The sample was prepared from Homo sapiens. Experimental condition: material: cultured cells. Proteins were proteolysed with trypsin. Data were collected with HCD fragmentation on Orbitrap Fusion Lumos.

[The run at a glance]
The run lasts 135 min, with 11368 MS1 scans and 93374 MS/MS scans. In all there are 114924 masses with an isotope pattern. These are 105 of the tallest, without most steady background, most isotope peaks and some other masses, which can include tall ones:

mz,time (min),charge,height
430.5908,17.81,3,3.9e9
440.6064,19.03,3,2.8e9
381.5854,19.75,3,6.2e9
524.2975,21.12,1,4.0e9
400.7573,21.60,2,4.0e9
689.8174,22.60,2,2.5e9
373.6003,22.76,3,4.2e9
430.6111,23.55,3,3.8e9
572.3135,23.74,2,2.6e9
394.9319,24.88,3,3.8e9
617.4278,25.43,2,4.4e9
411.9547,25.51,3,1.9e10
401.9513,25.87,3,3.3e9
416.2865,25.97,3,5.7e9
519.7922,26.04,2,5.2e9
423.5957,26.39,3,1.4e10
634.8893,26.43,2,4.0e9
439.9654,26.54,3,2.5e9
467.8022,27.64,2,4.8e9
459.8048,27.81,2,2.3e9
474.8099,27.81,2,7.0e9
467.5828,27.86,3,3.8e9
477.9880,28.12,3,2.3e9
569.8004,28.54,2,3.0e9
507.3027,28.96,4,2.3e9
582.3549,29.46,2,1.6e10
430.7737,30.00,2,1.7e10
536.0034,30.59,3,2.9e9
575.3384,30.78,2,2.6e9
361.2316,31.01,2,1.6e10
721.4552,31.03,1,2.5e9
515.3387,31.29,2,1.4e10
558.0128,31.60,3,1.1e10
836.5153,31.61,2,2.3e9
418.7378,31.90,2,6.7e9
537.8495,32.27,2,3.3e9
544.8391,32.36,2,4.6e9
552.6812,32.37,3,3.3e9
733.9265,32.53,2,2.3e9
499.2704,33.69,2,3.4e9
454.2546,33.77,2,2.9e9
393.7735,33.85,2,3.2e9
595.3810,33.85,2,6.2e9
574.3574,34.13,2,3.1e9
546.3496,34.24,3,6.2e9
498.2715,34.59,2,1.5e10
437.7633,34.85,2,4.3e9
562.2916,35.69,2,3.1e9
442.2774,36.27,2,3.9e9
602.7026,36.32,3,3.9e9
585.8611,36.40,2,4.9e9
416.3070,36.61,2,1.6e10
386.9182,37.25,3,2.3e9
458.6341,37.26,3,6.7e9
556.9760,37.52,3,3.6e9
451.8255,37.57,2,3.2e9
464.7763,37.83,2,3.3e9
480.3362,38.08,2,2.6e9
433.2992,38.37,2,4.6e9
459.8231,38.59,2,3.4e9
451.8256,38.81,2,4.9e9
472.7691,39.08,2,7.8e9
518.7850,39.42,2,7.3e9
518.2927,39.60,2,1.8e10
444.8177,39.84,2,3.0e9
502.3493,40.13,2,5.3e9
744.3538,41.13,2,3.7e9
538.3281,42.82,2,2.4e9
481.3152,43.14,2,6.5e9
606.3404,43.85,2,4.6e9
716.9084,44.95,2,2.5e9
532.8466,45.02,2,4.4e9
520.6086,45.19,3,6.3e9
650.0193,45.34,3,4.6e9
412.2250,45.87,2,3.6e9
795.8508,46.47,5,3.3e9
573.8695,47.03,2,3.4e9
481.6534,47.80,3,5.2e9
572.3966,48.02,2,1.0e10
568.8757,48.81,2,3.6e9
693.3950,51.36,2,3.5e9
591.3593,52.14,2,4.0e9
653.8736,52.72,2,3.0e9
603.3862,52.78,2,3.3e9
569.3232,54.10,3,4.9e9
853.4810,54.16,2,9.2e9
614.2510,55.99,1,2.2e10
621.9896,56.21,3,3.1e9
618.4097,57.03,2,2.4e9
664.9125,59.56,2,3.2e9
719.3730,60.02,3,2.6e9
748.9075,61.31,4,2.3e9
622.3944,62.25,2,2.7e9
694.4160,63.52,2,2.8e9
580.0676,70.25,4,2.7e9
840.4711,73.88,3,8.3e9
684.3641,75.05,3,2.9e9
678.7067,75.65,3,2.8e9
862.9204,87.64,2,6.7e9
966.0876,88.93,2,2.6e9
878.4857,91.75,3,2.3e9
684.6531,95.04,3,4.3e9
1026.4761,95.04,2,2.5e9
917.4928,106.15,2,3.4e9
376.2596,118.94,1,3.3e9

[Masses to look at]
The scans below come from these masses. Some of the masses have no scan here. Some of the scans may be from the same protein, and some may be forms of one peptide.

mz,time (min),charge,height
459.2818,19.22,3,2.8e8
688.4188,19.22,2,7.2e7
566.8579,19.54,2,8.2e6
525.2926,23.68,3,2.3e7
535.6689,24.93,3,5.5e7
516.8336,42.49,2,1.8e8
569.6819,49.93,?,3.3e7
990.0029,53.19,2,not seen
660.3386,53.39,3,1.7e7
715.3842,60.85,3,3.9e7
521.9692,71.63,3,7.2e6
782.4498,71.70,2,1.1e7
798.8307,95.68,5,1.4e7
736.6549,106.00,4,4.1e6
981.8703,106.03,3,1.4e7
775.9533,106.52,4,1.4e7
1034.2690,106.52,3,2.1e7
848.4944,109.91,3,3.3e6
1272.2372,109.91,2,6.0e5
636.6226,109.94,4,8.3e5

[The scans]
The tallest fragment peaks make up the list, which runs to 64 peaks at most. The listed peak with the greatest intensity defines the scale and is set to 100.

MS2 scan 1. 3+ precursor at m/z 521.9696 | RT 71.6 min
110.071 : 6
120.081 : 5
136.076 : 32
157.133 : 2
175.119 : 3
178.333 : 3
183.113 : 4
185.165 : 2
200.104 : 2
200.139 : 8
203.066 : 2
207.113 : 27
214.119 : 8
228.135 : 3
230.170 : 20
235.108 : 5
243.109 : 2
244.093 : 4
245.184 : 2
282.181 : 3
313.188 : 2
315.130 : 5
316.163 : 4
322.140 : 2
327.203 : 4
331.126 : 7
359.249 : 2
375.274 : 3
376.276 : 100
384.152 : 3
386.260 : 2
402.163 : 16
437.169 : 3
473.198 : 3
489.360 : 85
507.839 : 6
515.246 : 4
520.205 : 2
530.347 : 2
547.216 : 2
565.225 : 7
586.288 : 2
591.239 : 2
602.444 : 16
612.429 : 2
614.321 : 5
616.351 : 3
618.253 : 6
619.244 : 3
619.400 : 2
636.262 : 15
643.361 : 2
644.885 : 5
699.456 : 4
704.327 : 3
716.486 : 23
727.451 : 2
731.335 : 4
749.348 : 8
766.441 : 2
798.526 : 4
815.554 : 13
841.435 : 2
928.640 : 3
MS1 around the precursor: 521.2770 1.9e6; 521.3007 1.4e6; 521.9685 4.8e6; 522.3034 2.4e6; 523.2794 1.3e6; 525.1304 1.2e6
Ion assignments:
376.276 → y1
489.360 → y2
136.076 → Imm-Y
207.113 → a2
716.486 → y4
230.170 → tag ion
402.163 → internal-SDQA
602.444 → y3
636.262 → b6
815.554 → y5
200.139 → internal-NL-CO
749.348 → b7
214.119 → internal-VN
331.126 → internal-SDQ
565.225 → b5
618.253 → b6-H2O
235.108 → b2
315.130 → internal-DQA
798.526 → y5-NH3
699.456 → y4-NH3
244.093 → internal-DQ
327.203 → internal-IVN
731.335 → b7-H2O
928.640 → y6
228.135 → internal-NL
437.169 → b4
200.104 → internal-QA
245.184 → y2^2+
359.249 → y1-NH3
203.066 → internal-SD
313.188 → internal-QAI
547.216 → b5-H2O
322.140 → b3
Best match: AYSDQAIVNLLK[+229.1629] (almost certain)

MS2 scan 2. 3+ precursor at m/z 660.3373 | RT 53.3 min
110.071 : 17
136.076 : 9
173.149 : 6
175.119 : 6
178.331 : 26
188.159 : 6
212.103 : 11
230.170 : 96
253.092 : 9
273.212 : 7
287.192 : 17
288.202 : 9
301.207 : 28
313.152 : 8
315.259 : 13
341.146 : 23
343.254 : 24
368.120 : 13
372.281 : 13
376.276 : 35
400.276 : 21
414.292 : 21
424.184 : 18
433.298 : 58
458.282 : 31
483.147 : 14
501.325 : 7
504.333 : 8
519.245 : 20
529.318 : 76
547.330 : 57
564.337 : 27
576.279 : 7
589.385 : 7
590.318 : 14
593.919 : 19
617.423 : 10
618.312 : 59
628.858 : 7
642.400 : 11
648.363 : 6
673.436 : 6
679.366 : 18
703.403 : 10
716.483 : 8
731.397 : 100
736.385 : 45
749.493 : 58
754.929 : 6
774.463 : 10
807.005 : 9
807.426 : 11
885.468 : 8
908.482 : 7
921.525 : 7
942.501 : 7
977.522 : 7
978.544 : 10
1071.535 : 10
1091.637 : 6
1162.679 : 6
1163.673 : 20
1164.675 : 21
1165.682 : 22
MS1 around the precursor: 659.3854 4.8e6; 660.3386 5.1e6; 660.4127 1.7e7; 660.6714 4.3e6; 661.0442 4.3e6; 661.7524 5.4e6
Ion assignments:
731.397 → b4
230.170 → tag ion
618.312 → b3
433.298 → y2
736.385 → y5
376.276 → y1
564.337 → y3
341.146 → internal-PGGE
519.245 → b2
679.366 → y4
590.318 → a3
807.426 → y6
212.103 → internal-PGG
703.403 → a4
1071.535 → b8
885.468 → b6
908.482 → y7
576.279 → y10^2+
942.501 → b7
Best match: [+229.1629]-EC[+57.0215]VLPGGETAGDMGK[+229.1629] (almost certain)

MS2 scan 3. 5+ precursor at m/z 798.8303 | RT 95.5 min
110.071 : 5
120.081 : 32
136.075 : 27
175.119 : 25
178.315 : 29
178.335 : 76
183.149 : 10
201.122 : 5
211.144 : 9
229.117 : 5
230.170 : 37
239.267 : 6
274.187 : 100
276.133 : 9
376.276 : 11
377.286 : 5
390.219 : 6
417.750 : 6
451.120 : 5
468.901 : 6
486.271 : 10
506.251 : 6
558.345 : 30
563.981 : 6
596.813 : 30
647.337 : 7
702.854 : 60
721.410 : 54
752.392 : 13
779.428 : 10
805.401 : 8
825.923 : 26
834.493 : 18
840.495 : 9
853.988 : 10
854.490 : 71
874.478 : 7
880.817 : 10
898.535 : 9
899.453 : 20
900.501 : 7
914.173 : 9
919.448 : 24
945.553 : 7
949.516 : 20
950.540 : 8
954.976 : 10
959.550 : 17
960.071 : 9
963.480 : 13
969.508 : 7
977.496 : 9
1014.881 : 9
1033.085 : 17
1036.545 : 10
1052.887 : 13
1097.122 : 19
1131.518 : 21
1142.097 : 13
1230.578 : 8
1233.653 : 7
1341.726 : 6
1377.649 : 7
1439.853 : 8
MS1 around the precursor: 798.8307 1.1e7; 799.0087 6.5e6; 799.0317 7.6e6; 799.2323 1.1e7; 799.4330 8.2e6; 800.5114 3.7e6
Ion assignments:
274.187 → y2
854.490 → b11^2+
702.854 → y12^2+
721.410 → b4
230.170 → tag ion
120.081 → Imm-F
558.345 → b3
596.813 → y10^2+
136.075 → Imm-Y
825.923 → y14^2+
175.119 → y1
899.453 → y15^2+
949.516 → b6
1097.122 → b15^2+
834.493 → b5
1033.085 → b14^2+
959.550 → b13^2+
1052.887 → y25^3+
752.392 → y13^2+
963.480 → y16^2+
1142.097 → y19^2+
880.817 → y20^3+
183.149 → internal-PL-CO
1036.545 → b7
486.271 → y4
954.976 → y16-NH3^2+
779.428 → y6
276.133 → internal-FQ
211.144 → internal-PL
950.540 → b13-H2O^2+
1233.653 → b9-H2O
390.219 → y6^2+
468.901 → y12^3+
506.251 → internal-DRHP
110.071 → Imm-H
229.117 → internal-LD
201.122 → internal-LD-CO
Best match: [+229.1629]-LSQYLDSSQVK[+229.1629]PLFQFFVPDALNDRHPDVR (almost certain)

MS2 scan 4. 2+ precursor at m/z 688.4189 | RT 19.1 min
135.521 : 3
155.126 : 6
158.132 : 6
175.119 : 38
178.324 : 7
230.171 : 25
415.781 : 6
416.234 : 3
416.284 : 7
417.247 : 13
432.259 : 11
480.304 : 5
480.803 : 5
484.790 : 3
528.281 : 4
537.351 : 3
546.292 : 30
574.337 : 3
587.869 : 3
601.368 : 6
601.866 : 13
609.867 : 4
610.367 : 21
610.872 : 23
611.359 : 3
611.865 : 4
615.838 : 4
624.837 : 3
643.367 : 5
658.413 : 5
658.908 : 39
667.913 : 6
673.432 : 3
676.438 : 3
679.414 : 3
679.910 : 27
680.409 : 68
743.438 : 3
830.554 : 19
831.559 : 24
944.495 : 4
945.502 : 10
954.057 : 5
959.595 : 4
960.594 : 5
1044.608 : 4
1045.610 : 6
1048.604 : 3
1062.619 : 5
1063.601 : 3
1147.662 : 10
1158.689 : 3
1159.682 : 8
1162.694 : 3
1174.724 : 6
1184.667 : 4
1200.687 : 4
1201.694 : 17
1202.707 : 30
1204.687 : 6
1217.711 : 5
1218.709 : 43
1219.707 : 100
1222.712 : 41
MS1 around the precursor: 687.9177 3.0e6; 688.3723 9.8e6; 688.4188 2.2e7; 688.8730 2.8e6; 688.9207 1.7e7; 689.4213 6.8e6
Ion assignments: no ion series assigned
Best match: none found

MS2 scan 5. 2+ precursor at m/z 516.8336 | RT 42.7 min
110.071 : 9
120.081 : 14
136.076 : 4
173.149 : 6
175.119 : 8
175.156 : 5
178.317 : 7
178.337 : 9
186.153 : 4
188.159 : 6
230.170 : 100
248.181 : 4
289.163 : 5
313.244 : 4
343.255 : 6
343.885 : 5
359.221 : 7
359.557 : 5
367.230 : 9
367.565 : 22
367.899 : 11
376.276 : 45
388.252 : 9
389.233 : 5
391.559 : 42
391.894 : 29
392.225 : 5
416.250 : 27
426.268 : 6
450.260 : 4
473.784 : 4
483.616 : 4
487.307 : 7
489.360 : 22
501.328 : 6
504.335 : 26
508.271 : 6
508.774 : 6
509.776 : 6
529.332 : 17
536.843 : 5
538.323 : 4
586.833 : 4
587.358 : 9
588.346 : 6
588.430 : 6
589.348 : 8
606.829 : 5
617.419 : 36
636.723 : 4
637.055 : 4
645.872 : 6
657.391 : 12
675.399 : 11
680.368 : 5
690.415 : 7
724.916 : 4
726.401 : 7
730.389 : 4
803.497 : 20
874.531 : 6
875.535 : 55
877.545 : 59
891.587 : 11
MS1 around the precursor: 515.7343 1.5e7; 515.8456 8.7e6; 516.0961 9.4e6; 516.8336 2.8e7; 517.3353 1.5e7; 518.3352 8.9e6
Ion assignments: no ion series assigned
Best match: unidentified

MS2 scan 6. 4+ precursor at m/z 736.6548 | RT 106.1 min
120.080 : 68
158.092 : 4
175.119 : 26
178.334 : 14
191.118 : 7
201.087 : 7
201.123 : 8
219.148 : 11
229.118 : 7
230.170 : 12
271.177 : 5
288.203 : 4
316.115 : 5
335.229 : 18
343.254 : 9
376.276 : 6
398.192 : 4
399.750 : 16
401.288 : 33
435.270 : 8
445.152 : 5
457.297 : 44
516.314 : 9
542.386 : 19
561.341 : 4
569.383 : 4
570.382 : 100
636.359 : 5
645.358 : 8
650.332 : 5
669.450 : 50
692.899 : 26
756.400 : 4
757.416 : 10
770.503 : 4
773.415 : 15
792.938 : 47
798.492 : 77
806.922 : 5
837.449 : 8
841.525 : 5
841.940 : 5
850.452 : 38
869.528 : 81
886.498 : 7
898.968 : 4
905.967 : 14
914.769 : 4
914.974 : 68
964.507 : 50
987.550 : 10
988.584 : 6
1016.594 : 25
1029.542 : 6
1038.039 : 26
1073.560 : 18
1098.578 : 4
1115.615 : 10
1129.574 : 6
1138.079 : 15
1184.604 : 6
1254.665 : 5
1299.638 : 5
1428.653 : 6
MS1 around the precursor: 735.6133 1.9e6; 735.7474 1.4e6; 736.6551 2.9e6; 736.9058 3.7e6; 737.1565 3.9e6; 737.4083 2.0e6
Ion assignments:
570.382 → b3
869.528 → b6
798.492 → b5
914.974 → y15^2+
120.080 → Imm-F
964.507 → y16^2+
669.450 → b4
792.938 → y13^2+
457.297 → b2
850.452 → y14^2+
401.288 → y3
692.899 → y11^2+
175.119 → y1
1038.039 → y17^2+
1016.594 → b7
542.386 → a3
1073.560 → y18^2+
1138.079 → y19^2+
773.415 → y6
905.967 → y15-H2O^2+
230.170 → tag ion
987.550 → y8
757.416 → y12^2+
1115.615 → y9
343.254 → b1
516.314 → y4
645.358 → y5
201.123 → internal-VE-CO
229.118 → internal-VE
201.087 → internal-EA
886.498 → y7
1129.574 → y19-NH3^2+
841.940 → y14-NH3^2+
636.359 → y10^2+
271.177 → y2-NH3
316.115 → internal-EDA
1098.578 → y9-NH3
158.092 → y1-NH3
288.203 → y2
Best match: [+229.1629]-LNLVEAFVEDAELRQTLQEDLLR (almost certain)

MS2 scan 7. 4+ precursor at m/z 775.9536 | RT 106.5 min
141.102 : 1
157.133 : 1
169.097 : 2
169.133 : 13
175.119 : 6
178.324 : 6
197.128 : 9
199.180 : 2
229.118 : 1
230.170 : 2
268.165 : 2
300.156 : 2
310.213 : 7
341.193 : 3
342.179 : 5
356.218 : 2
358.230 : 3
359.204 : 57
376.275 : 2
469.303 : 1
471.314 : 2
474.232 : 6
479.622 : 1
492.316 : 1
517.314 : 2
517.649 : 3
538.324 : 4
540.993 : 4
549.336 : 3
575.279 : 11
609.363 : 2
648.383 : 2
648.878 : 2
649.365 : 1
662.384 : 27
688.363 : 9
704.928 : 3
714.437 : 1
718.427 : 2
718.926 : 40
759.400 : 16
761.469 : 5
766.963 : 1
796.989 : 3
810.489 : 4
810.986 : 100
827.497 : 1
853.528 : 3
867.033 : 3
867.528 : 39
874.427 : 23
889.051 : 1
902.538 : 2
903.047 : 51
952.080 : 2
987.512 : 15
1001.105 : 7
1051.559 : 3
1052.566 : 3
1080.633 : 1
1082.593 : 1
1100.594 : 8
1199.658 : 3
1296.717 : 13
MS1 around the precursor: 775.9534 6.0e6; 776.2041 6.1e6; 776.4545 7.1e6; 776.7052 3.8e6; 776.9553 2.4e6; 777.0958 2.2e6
Ion assignments:
810.986 → b13^2+
359.204 → y3
903.047 → b15^2+
718.926 → b11^2+
867.528 → b14^2+
662.384 → b10^2+
874.427 → y8
759.400 → y7
987.512 → y9
1296.717 → y12
169.133 → internal-PV-CO
575.279 → y5
688.363 → y6
197.128 → internal-PV
1100.594 → y10
1001.105 → b17^2+
310.213 → internal-PVL
175.119 → y1
474.232 → y4
342.179 → y3-NH3
810.489 → b6-NH3
538.324 → internal-PVLLD
341.193 → y3-H2O
358.230 → b1
549.336 → b8^2+
1199.658 → y11
268.165 → internal-APV
609.363 → internal-PVLLDA
230.170 → tag ion
356.218 → internal-EIL
300.156 → internal-LDA
169.097 → internal-AP
471.314 → b2
492.316 → b7^2+
1080.633 → b8-NH3
714.437 → b5
229.118 → internal-LD
141.102 → internal-AP-CO
1082.593 → y10-H2O
Best match: [+229.1629]-QIGSVIRNPEILAIAPVLLDALTDPSR (almost certain)

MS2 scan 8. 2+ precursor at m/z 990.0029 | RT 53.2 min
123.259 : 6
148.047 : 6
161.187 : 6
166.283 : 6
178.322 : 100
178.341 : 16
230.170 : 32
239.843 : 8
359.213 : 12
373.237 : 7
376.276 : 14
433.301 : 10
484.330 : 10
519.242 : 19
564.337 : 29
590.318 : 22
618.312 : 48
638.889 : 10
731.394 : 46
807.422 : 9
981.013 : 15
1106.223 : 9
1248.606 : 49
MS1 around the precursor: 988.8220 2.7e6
Same neutral mass as scan 2, at another charge and at about the same time. Shared peaks include scan 2's b2, b3, b4, y1, y2, y3 and y6.
Ion assignments:
1248.606 → y11
618.312 → b3
731.394 → b4
230.170 → tag ion
564.337 → y3
590.318 → a3
519.242 → b2
376.276 → y1
359.213 → b1
433.301 → y2
807.422 → y6
Best match: [+229.1629]-EC[+57.0215]VLPGGETAGDMGK[+229.1629] (almost certain)

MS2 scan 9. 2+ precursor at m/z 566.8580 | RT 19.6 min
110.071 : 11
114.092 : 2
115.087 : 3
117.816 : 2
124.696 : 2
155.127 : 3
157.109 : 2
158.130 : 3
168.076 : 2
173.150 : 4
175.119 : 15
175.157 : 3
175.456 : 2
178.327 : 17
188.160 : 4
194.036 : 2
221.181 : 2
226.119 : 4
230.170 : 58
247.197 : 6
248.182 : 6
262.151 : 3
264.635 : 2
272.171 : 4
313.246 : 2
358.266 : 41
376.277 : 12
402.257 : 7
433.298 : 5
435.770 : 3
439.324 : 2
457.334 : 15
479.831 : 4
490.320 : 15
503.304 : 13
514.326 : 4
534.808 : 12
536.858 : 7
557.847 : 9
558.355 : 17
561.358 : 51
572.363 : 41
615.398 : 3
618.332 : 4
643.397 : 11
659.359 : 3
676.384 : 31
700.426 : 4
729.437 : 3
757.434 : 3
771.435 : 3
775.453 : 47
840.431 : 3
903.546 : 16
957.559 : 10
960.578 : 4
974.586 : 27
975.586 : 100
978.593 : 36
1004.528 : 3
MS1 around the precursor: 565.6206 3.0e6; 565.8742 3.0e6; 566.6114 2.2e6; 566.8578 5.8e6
Ion assignments:
230.170 → tag ion
561.358 → y4
775.453 → y6
358.266 → b1
572.363 → b3
676.384 → y5
457.334 → b2
490.320 → y3
376.277 → y1
643.397 → b4
433.298 → y2
700.426 → b5
659.359 → y5-NH3
439.324 → b2-H2O
Best match: [+229.1629]-KVDAGGK[+229.1629] (about even); alternatively K[+229.1629]VDAGGK[+229.1629] (about even)
Too few site-determining ions to place the modification firmly.

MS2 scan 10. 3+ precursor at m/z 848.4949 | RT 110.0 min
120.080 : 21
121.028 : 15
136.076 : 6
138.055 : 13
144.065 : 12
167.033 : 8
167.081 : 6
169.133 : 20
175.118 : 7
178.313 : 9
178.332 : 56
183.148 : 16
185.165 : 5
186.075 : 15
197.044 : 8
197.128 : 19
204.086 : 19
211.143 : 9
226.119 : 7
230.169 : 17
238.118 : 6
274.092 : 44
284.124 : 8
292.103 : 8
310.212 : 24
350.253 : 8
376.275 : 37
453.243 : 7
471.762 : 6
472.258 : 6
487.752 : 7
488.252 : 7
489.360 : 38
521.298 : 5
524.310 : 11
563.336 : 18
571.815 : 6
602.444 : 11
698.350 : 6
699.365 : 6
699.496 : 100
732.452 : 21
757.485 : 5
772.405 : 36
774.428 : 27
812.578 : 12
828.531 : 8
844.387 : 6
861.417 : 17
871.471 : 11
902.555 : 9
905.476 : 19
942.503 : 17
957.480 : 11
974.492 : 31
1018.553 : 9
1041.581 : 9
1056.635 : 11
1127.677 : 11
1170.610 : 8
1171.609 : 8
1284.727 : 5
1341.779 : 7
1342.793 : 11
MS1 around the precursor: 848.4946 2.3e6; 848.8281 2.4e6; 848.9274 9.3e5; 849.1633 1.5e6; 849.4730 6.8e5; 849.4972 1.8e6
Ion assignments:
699.496 → y4
489.360 → y2
376.275 → y1
974.492 → b9
310.212 → internal-IPV
120.080 → Imm-F
230.169 → tag ion
861.417 → b8
812.578 → y5
524.310 → internal-PVLVD
957.480 → b9-NH3
602.444 → y3
1171.609 → b11 isotope
350.253 → y4^2+
1170.610 → b11
698.350 → b7
844.387 → b8-NH3
136.076 → Imm-Y
Best match: NPSGLTQYIPVLVDSFLPLLK[+229.1629] (highly likely)

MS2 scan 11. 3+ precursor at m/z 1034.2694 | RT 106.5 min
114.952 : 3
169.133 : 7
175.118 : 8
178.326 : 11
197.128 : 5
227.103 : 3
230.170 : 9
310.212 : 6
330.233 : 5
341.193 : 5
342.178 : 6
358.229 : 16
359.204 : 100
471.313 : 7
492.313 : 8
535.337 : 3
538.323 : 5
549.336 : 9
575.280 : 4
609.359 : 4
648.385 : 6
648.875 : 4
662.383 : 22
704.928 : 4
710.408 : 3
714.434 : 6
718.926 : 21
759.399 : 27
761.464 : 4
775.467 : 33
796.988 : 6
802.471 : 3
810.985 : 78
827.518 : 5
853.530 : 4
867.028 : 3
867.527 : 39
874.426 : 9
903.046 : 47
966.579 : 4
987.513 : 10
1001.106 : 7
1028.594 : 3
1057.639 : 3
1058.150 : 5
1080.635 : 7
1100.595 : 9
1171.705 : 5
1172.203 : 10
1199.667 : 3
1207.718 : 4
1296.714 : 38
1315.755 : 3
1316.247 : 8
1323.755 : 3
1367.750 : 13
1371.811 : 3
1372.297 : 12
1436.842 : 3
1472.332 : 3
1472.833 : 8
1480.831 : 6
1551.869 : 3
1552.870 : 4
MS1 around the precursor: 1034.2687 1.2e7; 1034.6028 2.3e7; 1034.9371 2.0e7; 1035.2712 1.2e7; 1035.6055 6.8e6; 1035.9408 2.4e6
Same neutral mass as scan 7, at another charge and at about the same time. The peaks in common include that scan's y3, y5, y7, y8, y9, y10, y11 and y12.
Ion assignments:
359.204 → y3
810.985 → b13^2+
903.046 → b15^2+
867.527 → b14^2+
1296.714 → y12
775.467 → b12^2+
759.399 → y7
662.383 → b10^2+
718.926 → b11^2+
358.229 → b1
1367.750 → y13
1372.297 → y26^2+
987.513 → y9
1172.203 → b20^2+ isotope
874.426 → y8
1100.595 → y10
230.170 → tag ion
549.336 → b8^2+
492.313 → b7^2+
1316.247 → y25^2+ isotope
175.118 → y1
1001.106 → b17^2+
1080.635 → b8-NH3
471.313 → b2
169.133 → internal-PV-CO
342.178 → y3-NH3
310.212 → internal-PVL
714.434 → b5
1480.831 → y14
197.128 → internal-PV
330.233 → a1
827.518 → b6
1171.705 → b20^2+
538.323 → internal-PVLLD
341.193 → y3-H2O
575.280 → y5
609.359 → internal-PVLLDA
1552.870 → y15 isotope
1551.869 → y15
1323.755 → b10
1199.667 → y11
1028.594 → precursor-NH3^3+
802.471 → b13-NH3^2+
710.408 → b11-NH3^2+
1315.755 → y25^2+
1436.842 → b11
227.103 → internal-PE
1371.811 → b24^2+
1057.639 → b18^2+
Best match: [+229.1629]-QIGSVIRNPEILAIAPVLLDALTDPSR (almost certain)

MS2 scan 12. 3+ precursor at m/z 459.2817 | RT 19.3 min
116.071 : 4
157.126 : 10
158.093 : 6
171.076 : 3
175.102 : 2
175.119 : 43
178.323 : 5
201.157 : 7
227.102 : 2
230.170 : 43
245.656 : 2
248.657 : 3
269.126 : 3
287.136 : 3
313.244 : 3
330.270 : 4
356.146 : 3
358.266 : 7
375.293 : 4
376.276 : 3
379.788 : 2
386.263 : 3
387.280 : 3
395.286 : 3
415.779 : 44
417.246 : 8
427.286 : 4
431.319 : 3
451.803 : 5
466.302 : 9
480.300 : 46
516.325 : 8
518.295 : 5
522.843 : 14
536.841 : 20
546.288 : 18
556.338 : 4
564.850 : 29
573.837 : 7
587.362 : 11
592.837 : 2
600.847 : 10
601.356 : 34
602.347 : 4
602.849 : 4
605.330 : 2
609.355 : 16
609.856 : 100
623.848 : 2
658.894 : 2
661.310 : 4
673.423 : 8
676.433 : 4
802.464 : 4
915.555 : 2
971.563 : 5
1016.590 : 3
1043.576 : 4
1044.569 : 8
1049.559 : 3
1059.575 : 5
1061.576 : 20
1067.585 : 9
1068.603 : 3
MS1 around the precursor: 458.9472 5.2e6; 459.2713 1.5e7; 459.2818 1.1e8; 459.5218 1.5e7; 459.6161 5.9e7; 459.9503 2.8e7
Ion assignments:
480.300 → b4^2+
415.779 → b3^2+
175.119 → y1
230.170 → tag ion
536.841 → b5^2+
546.288 → y4
417.246 → y3
358.266 → b1
158.093 → y1-NH3
330.270 → a1
661.310 → y5
287.136 → y2-NH3
Best match: [+229.1629]-KK[+229.1629]DELER (more likely than not); alternatively K[+229.1629]K[+229.1629]DELER (less likely)
Too few site-determining ions to place the modification firmly.

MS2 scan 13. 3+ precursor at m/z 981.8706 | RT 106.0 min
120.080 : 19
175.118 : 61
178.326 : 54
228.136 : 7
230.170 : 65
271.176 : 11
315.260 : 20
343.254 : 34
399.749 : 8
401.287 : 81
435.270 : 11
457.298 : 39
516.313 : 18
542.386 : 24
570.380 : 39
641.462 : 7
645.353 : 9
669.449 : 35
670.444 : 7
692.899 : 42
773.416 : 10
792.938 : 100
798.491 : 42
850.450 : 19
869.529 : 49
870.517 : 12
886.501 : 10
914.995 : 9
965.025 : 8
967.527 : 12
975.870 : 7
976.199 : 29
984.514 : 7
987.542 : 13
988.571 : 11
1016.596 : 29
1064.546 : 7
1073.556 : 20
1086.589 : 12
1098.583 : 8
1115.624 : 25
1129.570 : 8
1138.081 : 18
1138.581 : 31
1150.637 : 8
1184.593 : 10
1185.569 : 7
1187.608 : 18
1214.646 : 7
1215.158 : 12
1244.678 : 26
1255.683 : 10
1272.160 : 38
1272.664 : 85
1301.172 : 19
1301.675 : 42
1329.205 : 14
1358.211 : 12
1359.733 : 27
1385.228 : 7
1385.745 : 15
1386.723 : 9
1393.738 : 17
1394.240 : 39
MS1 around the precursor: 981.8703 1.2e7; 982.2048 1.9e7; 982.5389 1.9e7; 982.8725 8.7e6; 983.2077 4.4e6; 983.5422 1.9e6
The same neutral mass as scan 6, at another charge and at about the same time. Shared peaks include scan 6's y6, y7, y8, y11^2+, y13^2+, y14^2+, y18^2+ and y19^2+.
Ion assignments:
792.938 → y13^2+
1272.664 → b20^2+ isotope
401.287 → y3
230.170 → tag ion
175.118 → y1
869.529 → b6
692.899 → y11^2+
1301.675 → y22^2+ isotope
798.491 → b5
457.298 → b2
570.380 → b3
1272.160 → b20^2+
669.449 → b4
343.254 → b1
1138.581 → y19^2+ isotope
976.199 → precursor-NH3^3+
1016.596 → b7
1359.733 → b10
542.386 → a3
315.260 → a1
1073.556 → y18^2+
120.080 → Imm-F
850.450 → y14^2+
1301.172 → y22^2+
516.313 → y4
1138.081 → y19^2+
1187.608 → y20^2+
987.542 → y8
1215.158 → b19^2+ isotope
271.176 → y2-NH3
773.416 → y6
886.501 → y7
645.353 → y5
914.995 → b14^2+
1129.570 → y19-NH3^2+
1098.583 → y9-NH3
975.870 → precursor-H2O^3+
228.136 → internal-NL
1064.546 → y18-H2O^2+
1214.646 → b19^2+
1385.228 → b22^2+
Best match: [+229.1629]-LNLVEAFVEDAELRQTLQEDLLR (almost certain)

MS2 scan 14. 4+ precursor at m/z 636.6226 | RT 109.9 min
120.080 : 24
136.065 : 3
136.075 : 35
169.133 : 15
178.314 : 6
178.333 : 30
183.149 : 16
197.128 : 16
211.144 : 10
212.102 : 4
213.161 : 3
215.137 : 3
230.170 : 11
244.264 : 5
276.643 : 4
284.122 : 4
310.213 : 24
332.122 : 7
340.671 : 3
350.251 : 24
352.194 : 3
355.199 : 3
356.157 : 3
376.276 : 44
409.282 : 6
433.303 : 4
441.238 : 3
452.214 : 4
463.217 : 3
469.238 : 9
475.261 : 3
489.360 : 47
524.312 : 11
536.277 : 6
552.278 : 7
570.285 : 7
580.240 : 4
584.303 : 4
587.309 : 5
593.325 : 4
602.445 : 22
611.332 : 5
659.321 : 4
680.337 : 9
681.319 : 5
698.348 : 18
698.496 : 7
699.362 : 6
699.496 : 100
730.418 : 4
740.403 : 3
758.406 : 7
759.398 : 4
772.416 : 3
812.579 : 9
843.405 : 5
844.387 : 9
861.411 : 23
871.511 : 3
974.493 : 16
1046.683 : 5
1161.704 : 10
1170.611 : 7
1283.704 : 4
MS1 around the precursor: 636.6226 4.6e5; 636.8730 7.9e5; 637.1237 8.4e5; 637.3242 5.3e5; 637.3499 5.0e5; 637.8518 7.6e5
The same neutral mass as scan 10, at another charge and at about the same time. Recurring here: that scan's b9, b11, y1, y2, y3, y4, y4^2+ and y5.
Ion assignments:
699.496 → y4
489.360 → y2
376.276 → y1
136.075 → Imm-Y
350.251 → y4^2+
310.213 → internal-IPV
120.080 → Imm-F
861.411 → b8
602.445 → y3
698.348 → b7
197.128 → internal-PV
974.493 → b9
183.149 → internal-IP-CO
169.133 → internal-PV-CO
230.170 → tag ion
211.144 → internal-IP
1161.704 → y8
680.337 → b7-H2O
844.387 → b8-NH3
812.579 → y5
469.238 → b5
570.285 → b6
552.278 → b6-H2O
1170.611 → b11
409.282 → internal-PVLV
843.405 → b8-H2O
681.319 → b7-NH3
1046.683 → y7
584.303 → internal-PSGLTQ
452.214 → b5-NH3
212.102 → b2
1283.704 → b12
356.157 → b4
463.217 → internal-DSFL
215.137 → internal-LT
355.199 → internal-PSGL
213.161 → internal-VL
Best match: NPSGLTQYIPVLVDSFLPLLK[+229.1629] (almost certain)

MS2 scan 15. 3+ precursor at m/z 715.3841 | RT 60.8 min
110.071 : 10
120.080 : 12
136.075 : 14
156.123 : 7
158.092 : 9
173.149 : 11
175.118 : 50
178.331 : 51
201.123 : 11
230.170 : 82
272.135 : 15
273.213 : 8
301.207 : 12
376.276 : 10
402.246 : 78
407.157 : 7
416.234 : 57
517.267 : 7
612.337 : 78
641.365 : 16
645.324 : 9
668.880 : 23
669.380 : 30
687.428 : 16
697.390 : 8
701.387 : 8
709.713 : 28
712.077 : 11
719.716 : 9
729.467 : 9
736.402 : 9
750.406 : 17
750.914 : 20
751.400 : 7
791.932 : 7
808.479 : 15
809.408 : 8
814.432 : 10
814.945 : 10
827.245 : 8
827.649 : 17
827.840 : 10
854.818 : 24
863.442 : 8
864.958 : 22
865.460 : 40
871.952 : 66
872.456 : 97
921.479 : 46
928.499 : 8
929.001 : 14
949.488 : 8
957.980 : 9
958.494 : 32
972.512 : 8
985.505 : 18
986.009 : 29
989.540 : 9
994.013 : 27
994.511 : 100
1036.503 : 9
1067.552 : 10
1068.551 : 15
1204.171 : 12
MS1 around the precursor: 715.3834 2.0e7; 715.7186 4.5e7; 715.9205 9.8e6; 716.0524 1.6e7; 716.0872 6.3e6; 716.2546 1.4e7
Ion assignments:
872.456 → b11^2+ isotope
230.170 → tag ion
402.246 → y3
612.337 → b7^2+
871.952 → b11^2+
416.234 → b2
175.118 → y1
921.479 → y7
865.460 → y12^2+ isotope
669.380 → b8^2+ isotope
986.009 → b13^2+ isotope
709.713 → precursor-NH3^3+
668.880 → b8^2+
864.958 → y12^2+
750.914 → b9^2+ isotope
985.505 → b13^2+
750.406 → b9^2+
687.428 → internal-TK[+229.1629]DI
272.135 → y2-NH3
136.075 → Imm-Y
929.001 → b12^2+ isotope
120.080 → Imm-F
301.207 → b1
814.432 → b10^2+
1036.503 → y8
158.092 → y1-NH3
645.324 → y5
863.442 → b11-NH3^2+
273.213 → a1
928.499 → b12^2+
697.390 → y9^2+
407.157 → internal-YQD
517.267 → y4
Best match: [+229.1629]-ADFSTK[+229.1629]DIYQDLNR (almost certain)

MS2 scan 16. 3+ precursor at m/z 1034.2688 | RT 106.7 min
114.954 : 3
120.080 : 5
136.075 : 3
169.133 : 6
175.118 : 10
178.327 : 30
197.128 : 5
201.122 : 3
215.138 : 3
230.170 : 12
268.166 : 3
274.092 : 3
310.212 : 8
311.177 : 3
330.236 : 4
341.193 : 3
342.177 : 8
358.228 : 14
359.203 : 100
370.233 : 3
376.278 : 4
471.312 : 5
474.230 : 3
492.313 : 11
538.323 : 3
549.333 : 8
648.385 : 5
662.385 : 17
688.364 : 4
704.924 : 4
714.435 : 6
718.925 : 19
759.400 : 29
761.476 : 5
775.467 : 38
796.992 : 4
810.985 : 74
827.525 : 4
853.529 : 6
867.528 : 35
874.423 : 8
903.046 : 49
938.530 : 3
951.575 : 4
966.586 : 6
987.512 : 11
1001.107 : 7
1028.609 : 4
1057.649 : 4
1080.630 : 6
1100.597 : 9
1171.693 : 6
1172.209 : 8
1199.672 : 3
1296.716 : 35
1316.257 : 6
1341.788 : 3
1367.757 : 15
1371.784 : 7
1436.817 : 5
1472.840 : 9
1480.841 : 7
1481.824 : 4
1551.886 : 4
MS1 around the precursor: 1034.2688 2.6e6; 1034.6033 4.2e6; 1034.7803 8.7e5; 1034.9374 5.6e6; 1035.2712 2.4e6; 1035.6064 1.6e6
The same neutral mass as scan 7, in a different charge state and at about the same time. Recurring here: that scan's y4, y6, y7, y8, y9, y10, y11 and y12.
Ion assignments:
359.203 → y3
810.985 → b13^2+
903.046 → b15^2+
775.467 → b12^2+
867.528 → b14^2+
1296.716 → y12
759.400 → y7
718.925 → b11^2+
662.385 → b10^2+
1367.757 → y13
358.228 → b1
230.170 → tag ion
492.313 → b7^2+
987.512 → y9
175.118 → y1
1100.597 → y10
310.212 → internal-PVL
549.333 → b8^2+
874.423 → y8
342.177 → y3-NH3
1001.107 → b17^2+
1480.841 → y14
966.586 → b7-NH3
169.133 → internal-PV-CO
714.435 → b5
1171.693 → b20^2+
1080.630 → b8-NH3
197.128 → internal-PV
471.312 → b2
330.236 → a1
827.525 → b6
1057.649 → b18^2+
1551.886 → y15
951.575 → b16^2+
688.364 → y6
268.166 → internal-APV
1199.672 → y11
538.323 → internal-PVLLD
474.230 → y4
215.138 → internal-LT
341.193 → y3-H2O
Best match: [+229.1629]-QIGSVIRNPEILAIAPVLLDALTDPSR (almost certain)

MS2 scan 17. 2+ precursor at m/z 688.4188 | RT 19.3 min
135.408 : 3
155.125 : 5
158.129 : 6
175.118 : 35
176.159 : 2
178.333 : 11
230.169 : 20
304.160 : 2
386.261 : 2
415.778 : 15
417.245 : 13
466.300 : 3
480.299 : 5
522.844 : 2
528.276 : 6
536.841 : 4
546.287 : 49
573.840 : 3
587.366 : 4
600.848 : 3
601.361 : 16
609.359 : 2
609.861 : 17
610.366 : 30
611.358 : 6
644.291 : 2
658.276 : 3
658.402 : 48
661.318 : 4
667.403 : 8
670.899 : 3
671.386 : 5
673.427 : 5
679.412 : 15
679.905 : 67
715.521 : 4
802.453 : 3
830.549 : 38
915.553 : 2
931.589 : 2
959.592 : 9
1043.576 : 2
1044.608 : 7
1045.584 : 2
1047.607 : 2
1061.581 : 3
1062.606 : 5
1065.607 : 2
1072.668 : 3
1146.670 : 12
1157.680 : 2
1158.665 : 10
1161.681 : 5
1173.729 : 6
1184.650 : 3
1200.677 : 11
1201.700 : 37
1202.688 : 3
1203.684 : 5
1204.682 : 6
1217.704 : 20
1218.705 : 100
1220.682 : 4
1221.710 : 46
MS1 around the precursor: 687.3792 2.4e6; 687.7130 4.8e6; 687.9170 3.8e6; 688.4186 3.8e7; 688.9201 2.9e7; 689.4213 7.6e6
Ion assignments:
679.905 → precursor-NH3^2+
546.287 → y4
830.549 → b3
175.118 → y1
230.169 → tag ion
601.361 → b6^2+
679.412 → precursor-H2O^2+
417.245 → y3
959.592 → b4
528.276 → y4-H2O
480.299 → b4^2+
715.521 → b2
661.318 → y5
536.841 → b5^2+
1072.668 → b5
304.160 → y2
644.291 → y5-NH3
Best match: K[+229.1629]K[+229.1629]DELER (about even)

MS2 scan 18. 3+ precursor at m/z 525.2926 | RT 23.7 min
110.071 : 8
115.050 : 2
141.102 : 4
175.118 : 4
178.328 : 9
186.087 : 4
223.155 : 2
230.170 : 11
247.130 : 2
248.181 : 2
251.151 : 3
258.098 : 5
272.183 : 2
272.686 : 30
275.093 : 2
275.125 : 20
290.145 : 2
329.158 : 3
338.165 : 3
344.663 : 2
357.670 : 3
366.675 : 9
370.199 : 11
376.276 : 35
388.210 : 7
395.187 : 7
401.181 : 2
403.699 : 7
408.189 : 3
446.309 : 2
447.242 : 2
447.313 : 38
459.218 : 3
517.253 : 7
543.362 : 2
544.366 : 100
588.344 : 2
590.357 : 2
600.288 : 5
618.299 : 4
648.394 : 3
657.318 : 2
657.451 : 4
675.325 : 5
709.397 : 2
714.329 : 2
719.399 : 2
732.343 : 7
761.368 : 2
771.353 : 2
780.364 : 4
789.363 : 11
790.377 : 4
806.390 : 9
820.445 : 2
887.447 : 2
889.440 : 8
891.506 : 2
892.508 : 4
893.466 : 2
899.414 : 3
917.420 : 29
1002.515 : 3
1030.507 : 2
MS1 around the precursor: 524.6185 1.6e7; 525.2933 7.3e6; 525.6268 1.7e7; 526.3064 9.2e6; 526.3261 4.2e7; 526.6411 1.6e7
Ion assignments:
544.366 → y3
447.313 → y2
376.276 → y1
272.686 → y3^2+
917.420 → b9
275.125 → b2
230.170 → tag ion
789.363 → b8
370.199 → b3-H2O
366.675 → b7^2+
110.071 → Imm-H
395.187 → b8^2+
388.210 → b3
517.253 → b4
732.343 → b7
600.288 → b5-H2O
675.325 → b6
186.087 → internal-GQ
657.451 → y4
618.299 → b5
338.165 → b6^2+
1002.515 → a10
329.158 → b6-H2O^2+
251.151 → internal-HI
899.414 → b9-H2O
357.670 → b7-H2O^2+
459.218 → b9^2+
115.050 → internal-GG
714.329 → b7-H2O
771.353 → b8-H2O
657.318 → b6-H2O
761.368 → a8
247.130 → a2
1030.507 → b10
223.155 → internal-HI-CO
Best match: HHIETGGGQLPAK[+229.1629] (almost certain)

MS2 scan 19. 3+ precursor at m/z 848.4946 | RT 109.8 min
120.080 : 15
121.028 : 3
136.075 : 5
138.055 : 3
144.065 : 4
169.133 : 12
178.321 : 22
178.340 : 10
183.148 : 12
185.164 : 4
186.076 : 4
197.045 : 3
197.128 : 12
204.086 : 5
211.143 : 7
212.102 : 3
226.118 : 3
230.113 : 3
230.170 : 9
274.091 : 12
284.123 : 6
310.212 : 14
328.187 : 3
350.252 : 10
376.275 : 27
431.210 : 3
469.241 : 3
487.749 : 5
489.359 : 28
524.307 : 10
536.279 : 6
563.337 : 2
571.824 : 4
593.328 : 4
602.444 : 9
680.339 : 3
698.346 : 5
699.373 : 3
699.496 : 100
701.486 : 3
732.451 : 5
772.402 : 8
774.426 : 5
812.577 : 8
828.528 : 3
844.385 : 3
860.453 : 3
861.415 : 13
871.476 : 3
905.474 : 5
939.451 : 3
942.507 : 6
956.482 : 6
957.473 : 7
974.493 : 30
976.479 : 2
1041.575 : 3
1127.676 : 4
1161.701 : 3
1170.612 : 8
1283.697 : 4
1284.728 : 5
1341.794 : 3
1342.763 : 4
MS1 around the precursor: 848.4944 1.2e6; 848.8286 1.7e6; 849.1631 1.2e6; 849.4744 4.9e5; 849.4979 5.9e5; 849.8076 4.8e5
The same neutral mass as scan 14, at another charge and at about the same time. Recurring here: that scan's b12, y1, y2, y3, y4, y4^2+, y5 and y8.
Ion assignments:
699.496 → y4
974.493 → b9
489.359 → y2
376.275 → y1
120.080 → Imm-F
310.212 → internal-IPV
861.415 → b8
197.128 → internal-PV
169.133 → internal-PV-CO
183.148 → internal-IP-CO
350.252 → y4^2+
524.307 → internal-PVLVD
230.170 → tag ion
602.444 → y3
812.577 → y5
1170.612 → b11
957.473 → b9-NH3
211.143 → internal-IP
956.482 → b9-H2O
698.346 → b7
136.075 → Imm-Y
1283.697 → b12
469.241 → b5
680.339 → b7-H2O
844.385 → b8-NH3
230.113 → internal-TQ
1161.701 → y8
212.102 → b2
328.187 → internal-LVD
Best match: NPSGLTQYIPVLVDSFLPLLK[+229.1629] (almost certain)

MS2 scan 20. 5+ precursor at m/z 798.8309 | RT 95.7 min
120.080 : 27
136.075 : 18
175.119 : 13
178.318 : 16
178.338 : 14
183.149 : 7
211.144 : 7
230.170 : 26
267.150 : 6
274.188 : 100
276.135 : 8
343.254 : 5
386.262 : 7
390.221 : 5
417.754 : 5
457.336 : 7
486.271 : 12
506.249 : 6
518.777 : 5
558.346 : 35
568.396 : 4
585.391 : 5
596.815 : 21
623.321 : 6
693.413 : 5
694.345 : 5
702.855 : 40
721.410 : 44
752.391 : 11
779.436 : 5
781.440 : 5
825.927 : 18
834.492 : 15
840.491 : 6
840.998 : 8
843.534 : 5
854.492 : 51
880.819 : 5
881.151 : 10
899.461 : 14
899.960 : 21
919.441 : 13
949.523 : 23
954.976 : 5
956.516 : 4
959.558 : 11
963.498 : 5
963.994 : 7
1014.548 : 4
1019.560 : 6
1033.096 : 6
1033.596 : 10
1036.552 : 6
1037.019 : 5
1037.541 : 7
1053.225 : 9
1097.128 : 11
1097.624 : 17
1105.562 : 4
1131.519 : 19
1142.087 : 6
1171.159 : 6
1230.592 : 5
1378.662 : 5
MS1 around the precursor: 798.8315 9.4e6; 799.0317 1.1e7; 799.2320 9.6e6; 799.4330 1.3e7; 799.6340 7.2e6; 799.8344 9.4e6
The same precursor as scan 3 and at about the same time. Recurring here: that scan's y10^2+, y12^2+, y13^2+, y14^2+, y15^2+, y16^2+, y19^2+ and y20^3+.
Ion assignments:
274.188 → y2
854.492 → b11^2+
721.410 → b4
702.855 → y12^2+
558.346 → b3
120.080 → Imm-F
230.170 → tag ion
949.523 → b6
899.960 → y15^2+ isotope
596.815 → y10^2+
825.927 → y14^2+
136.075 → Imm-Y
1097.624 → b15^2+ isotope
834.492 → b5
899.461 → y15^2+
175.119 → y1
486.271 → y4
959.558 → b13^2+
1097.128 → b15^2+
752.391 → y13^2+
881.151 → y20^3+ isotope
1033.596 → b14^2+ isotope
276.135 → internal-FQ
211.144 → internal-PL
963.994 → y16^2+ isotope
183.149 → internal-PL-CO
457.336 → internal-VK[+229.1629]
1142.087 → y19^2+
1033.096 → b14^2+
623.321 → y5
1036.552 → b7
506.249 → internal-DRHP
694.345 → y12-NH3^2+
779.436 → y6
963.498 → y16^2+
693.413 → a4
343.254 → b1
954.976 → y16-NH3^2+
880.819 → y20^3+
390.221 → y6^2+
585.391 → internal-QVK[+229.1629]
1037.019 → y17^2+
956.516 → y22^3+
1014.548 → y24^3+
1105.562 → b8-H2O
Best match: [+229.1629]-LSQYLDSSQVK[+229.1629]PLFQFFVPDALNDRHPDVR (almost certain)

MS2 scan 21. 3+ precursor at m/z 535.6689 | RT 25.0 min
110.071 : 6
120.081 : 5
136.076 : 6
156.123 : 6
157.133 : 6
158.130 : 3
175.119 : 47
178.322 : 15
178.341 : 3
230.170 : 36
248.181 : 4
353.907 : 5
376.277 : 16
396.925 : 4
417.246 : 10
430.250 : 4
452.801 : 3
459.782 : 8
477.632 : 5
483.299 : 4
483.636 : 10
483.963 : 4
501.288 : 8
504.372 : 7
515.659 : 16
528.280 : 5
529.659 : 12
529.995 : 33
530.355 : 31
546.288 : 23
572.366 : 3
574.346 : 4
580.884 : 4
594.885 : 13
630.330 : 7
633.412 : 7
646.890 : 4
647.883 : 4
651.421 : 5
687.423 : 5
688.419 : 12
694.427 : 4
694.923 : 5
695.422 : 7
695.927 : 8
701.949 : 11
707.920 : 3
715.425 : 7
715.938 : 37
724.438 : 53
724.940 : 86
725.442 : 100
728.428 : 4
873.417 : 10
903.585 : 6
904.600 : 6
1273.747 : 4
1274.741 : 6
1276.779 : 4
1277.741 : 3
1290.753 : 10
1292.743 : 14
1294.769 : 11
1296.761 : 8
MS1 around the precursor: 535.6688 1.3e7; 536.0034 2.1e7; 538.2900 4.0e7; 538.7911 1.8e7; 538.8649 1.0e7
Ion assignments:
175.119 → y1
715.938 → b6^2+
230.170 → tag ion
529.995 → precursor-NH3^3+
530.355 → b3^2+
546.288 → y4
594.885 → b4^2+
529.659 → precursor-H2O^3+
417.246 → y3
651.421 → b5^2+
528.280 → y4-H2O
Best match: [+229.1629]-K[+229.1629]K[+229.1629]DELER (highly likely)

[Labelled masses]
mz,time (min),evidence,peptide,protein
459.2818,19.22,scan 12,[+229.1629]-KK[+229.1629]DELER (uncertain),"RPS5, if the peptide is right"
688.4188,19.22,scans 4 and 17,K[+229.1629]K[+229.1629]DELER (uncertain),"RPS5, if the peptide is right"
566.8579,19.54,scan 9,[+229.1629]-KVDAGGK[+229.1629] (site uncertain),RPL6
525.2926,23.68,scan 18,HHIETGGGQLPAK[+229.1629],GCN1
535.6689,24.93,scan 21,[+229.1629]-K[+229.1629]K[+229.1629]DELER,RPS5
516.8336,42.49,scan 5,not assigned,-
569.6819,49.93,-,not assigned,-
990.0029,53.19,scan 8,[+229.1629]-EC[+57.0215]VLPGGETAGDMGK[+229.1629],MSH2
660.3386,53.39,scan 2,[+229.1629]-EC[+57.0215]VLPGGETAGDMGK[+229.1629],MSH2
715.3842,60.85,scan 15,[+229.1629]-ADFSTK[+229.1629]DIYQDLNR,MSH2
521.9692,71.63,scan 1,AYSDQAIVNLLK[+229.1629],GCN1
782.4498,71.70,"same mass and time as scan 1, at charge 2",AYSDQAIVNLLK[+229.1629],GCN1
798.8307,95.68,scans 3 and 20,[+229.1629]-LSQYLDSSQVK[+229.1629]PLFQFFVPDALNDRHPDVR,GCN1
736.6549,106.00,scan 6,[+229.1629]-LNLVEAFVEDAELRQTLQEDLLR,MSH2
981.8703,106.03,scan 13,[+229.1629]-LNLVEAFVEDAELRQTLQEDLLR,MSH2
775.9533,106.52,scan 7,[+229.1629]-QIGSVIRNPEILAIAPVLLDALTDPSR,GCN1
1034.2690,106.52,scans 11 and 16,[+229.1629]-QIGSVIRNPEILAIAPVLLDALTDPSR,GCN1
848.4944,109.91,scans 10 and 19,NPSGLTQYIPVLVDSFLPLLK[+229.1629],GCN1
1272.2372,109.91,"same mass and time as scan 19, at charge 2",NPSGLTQYIPVLVDSFLPLLK[+229.1629],GCN1
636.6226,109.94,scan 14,NPSGLTQYIPVLVDSFLPLLK[+229.1629],GCN1

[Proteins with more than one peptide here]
- Scans 1, 3, 7, 10, 11, 14, 16, 18, 19 and 20: 5 peptides of Stalled ribosome sensor GCN1 (GCN1, Q92616). These scans cover residues 869-889, 1244-1273, 1564-1590, 2538-2550 and 2610-2621 of its 2671 residues.
- Scans 2, 6, 8, 13 and 15: 3 peptides of DNA mismatch repair protein Msh2 (MSH2, P43246). These scans cover residues 198-212, 230-243 and 360-382 of its 934 residues.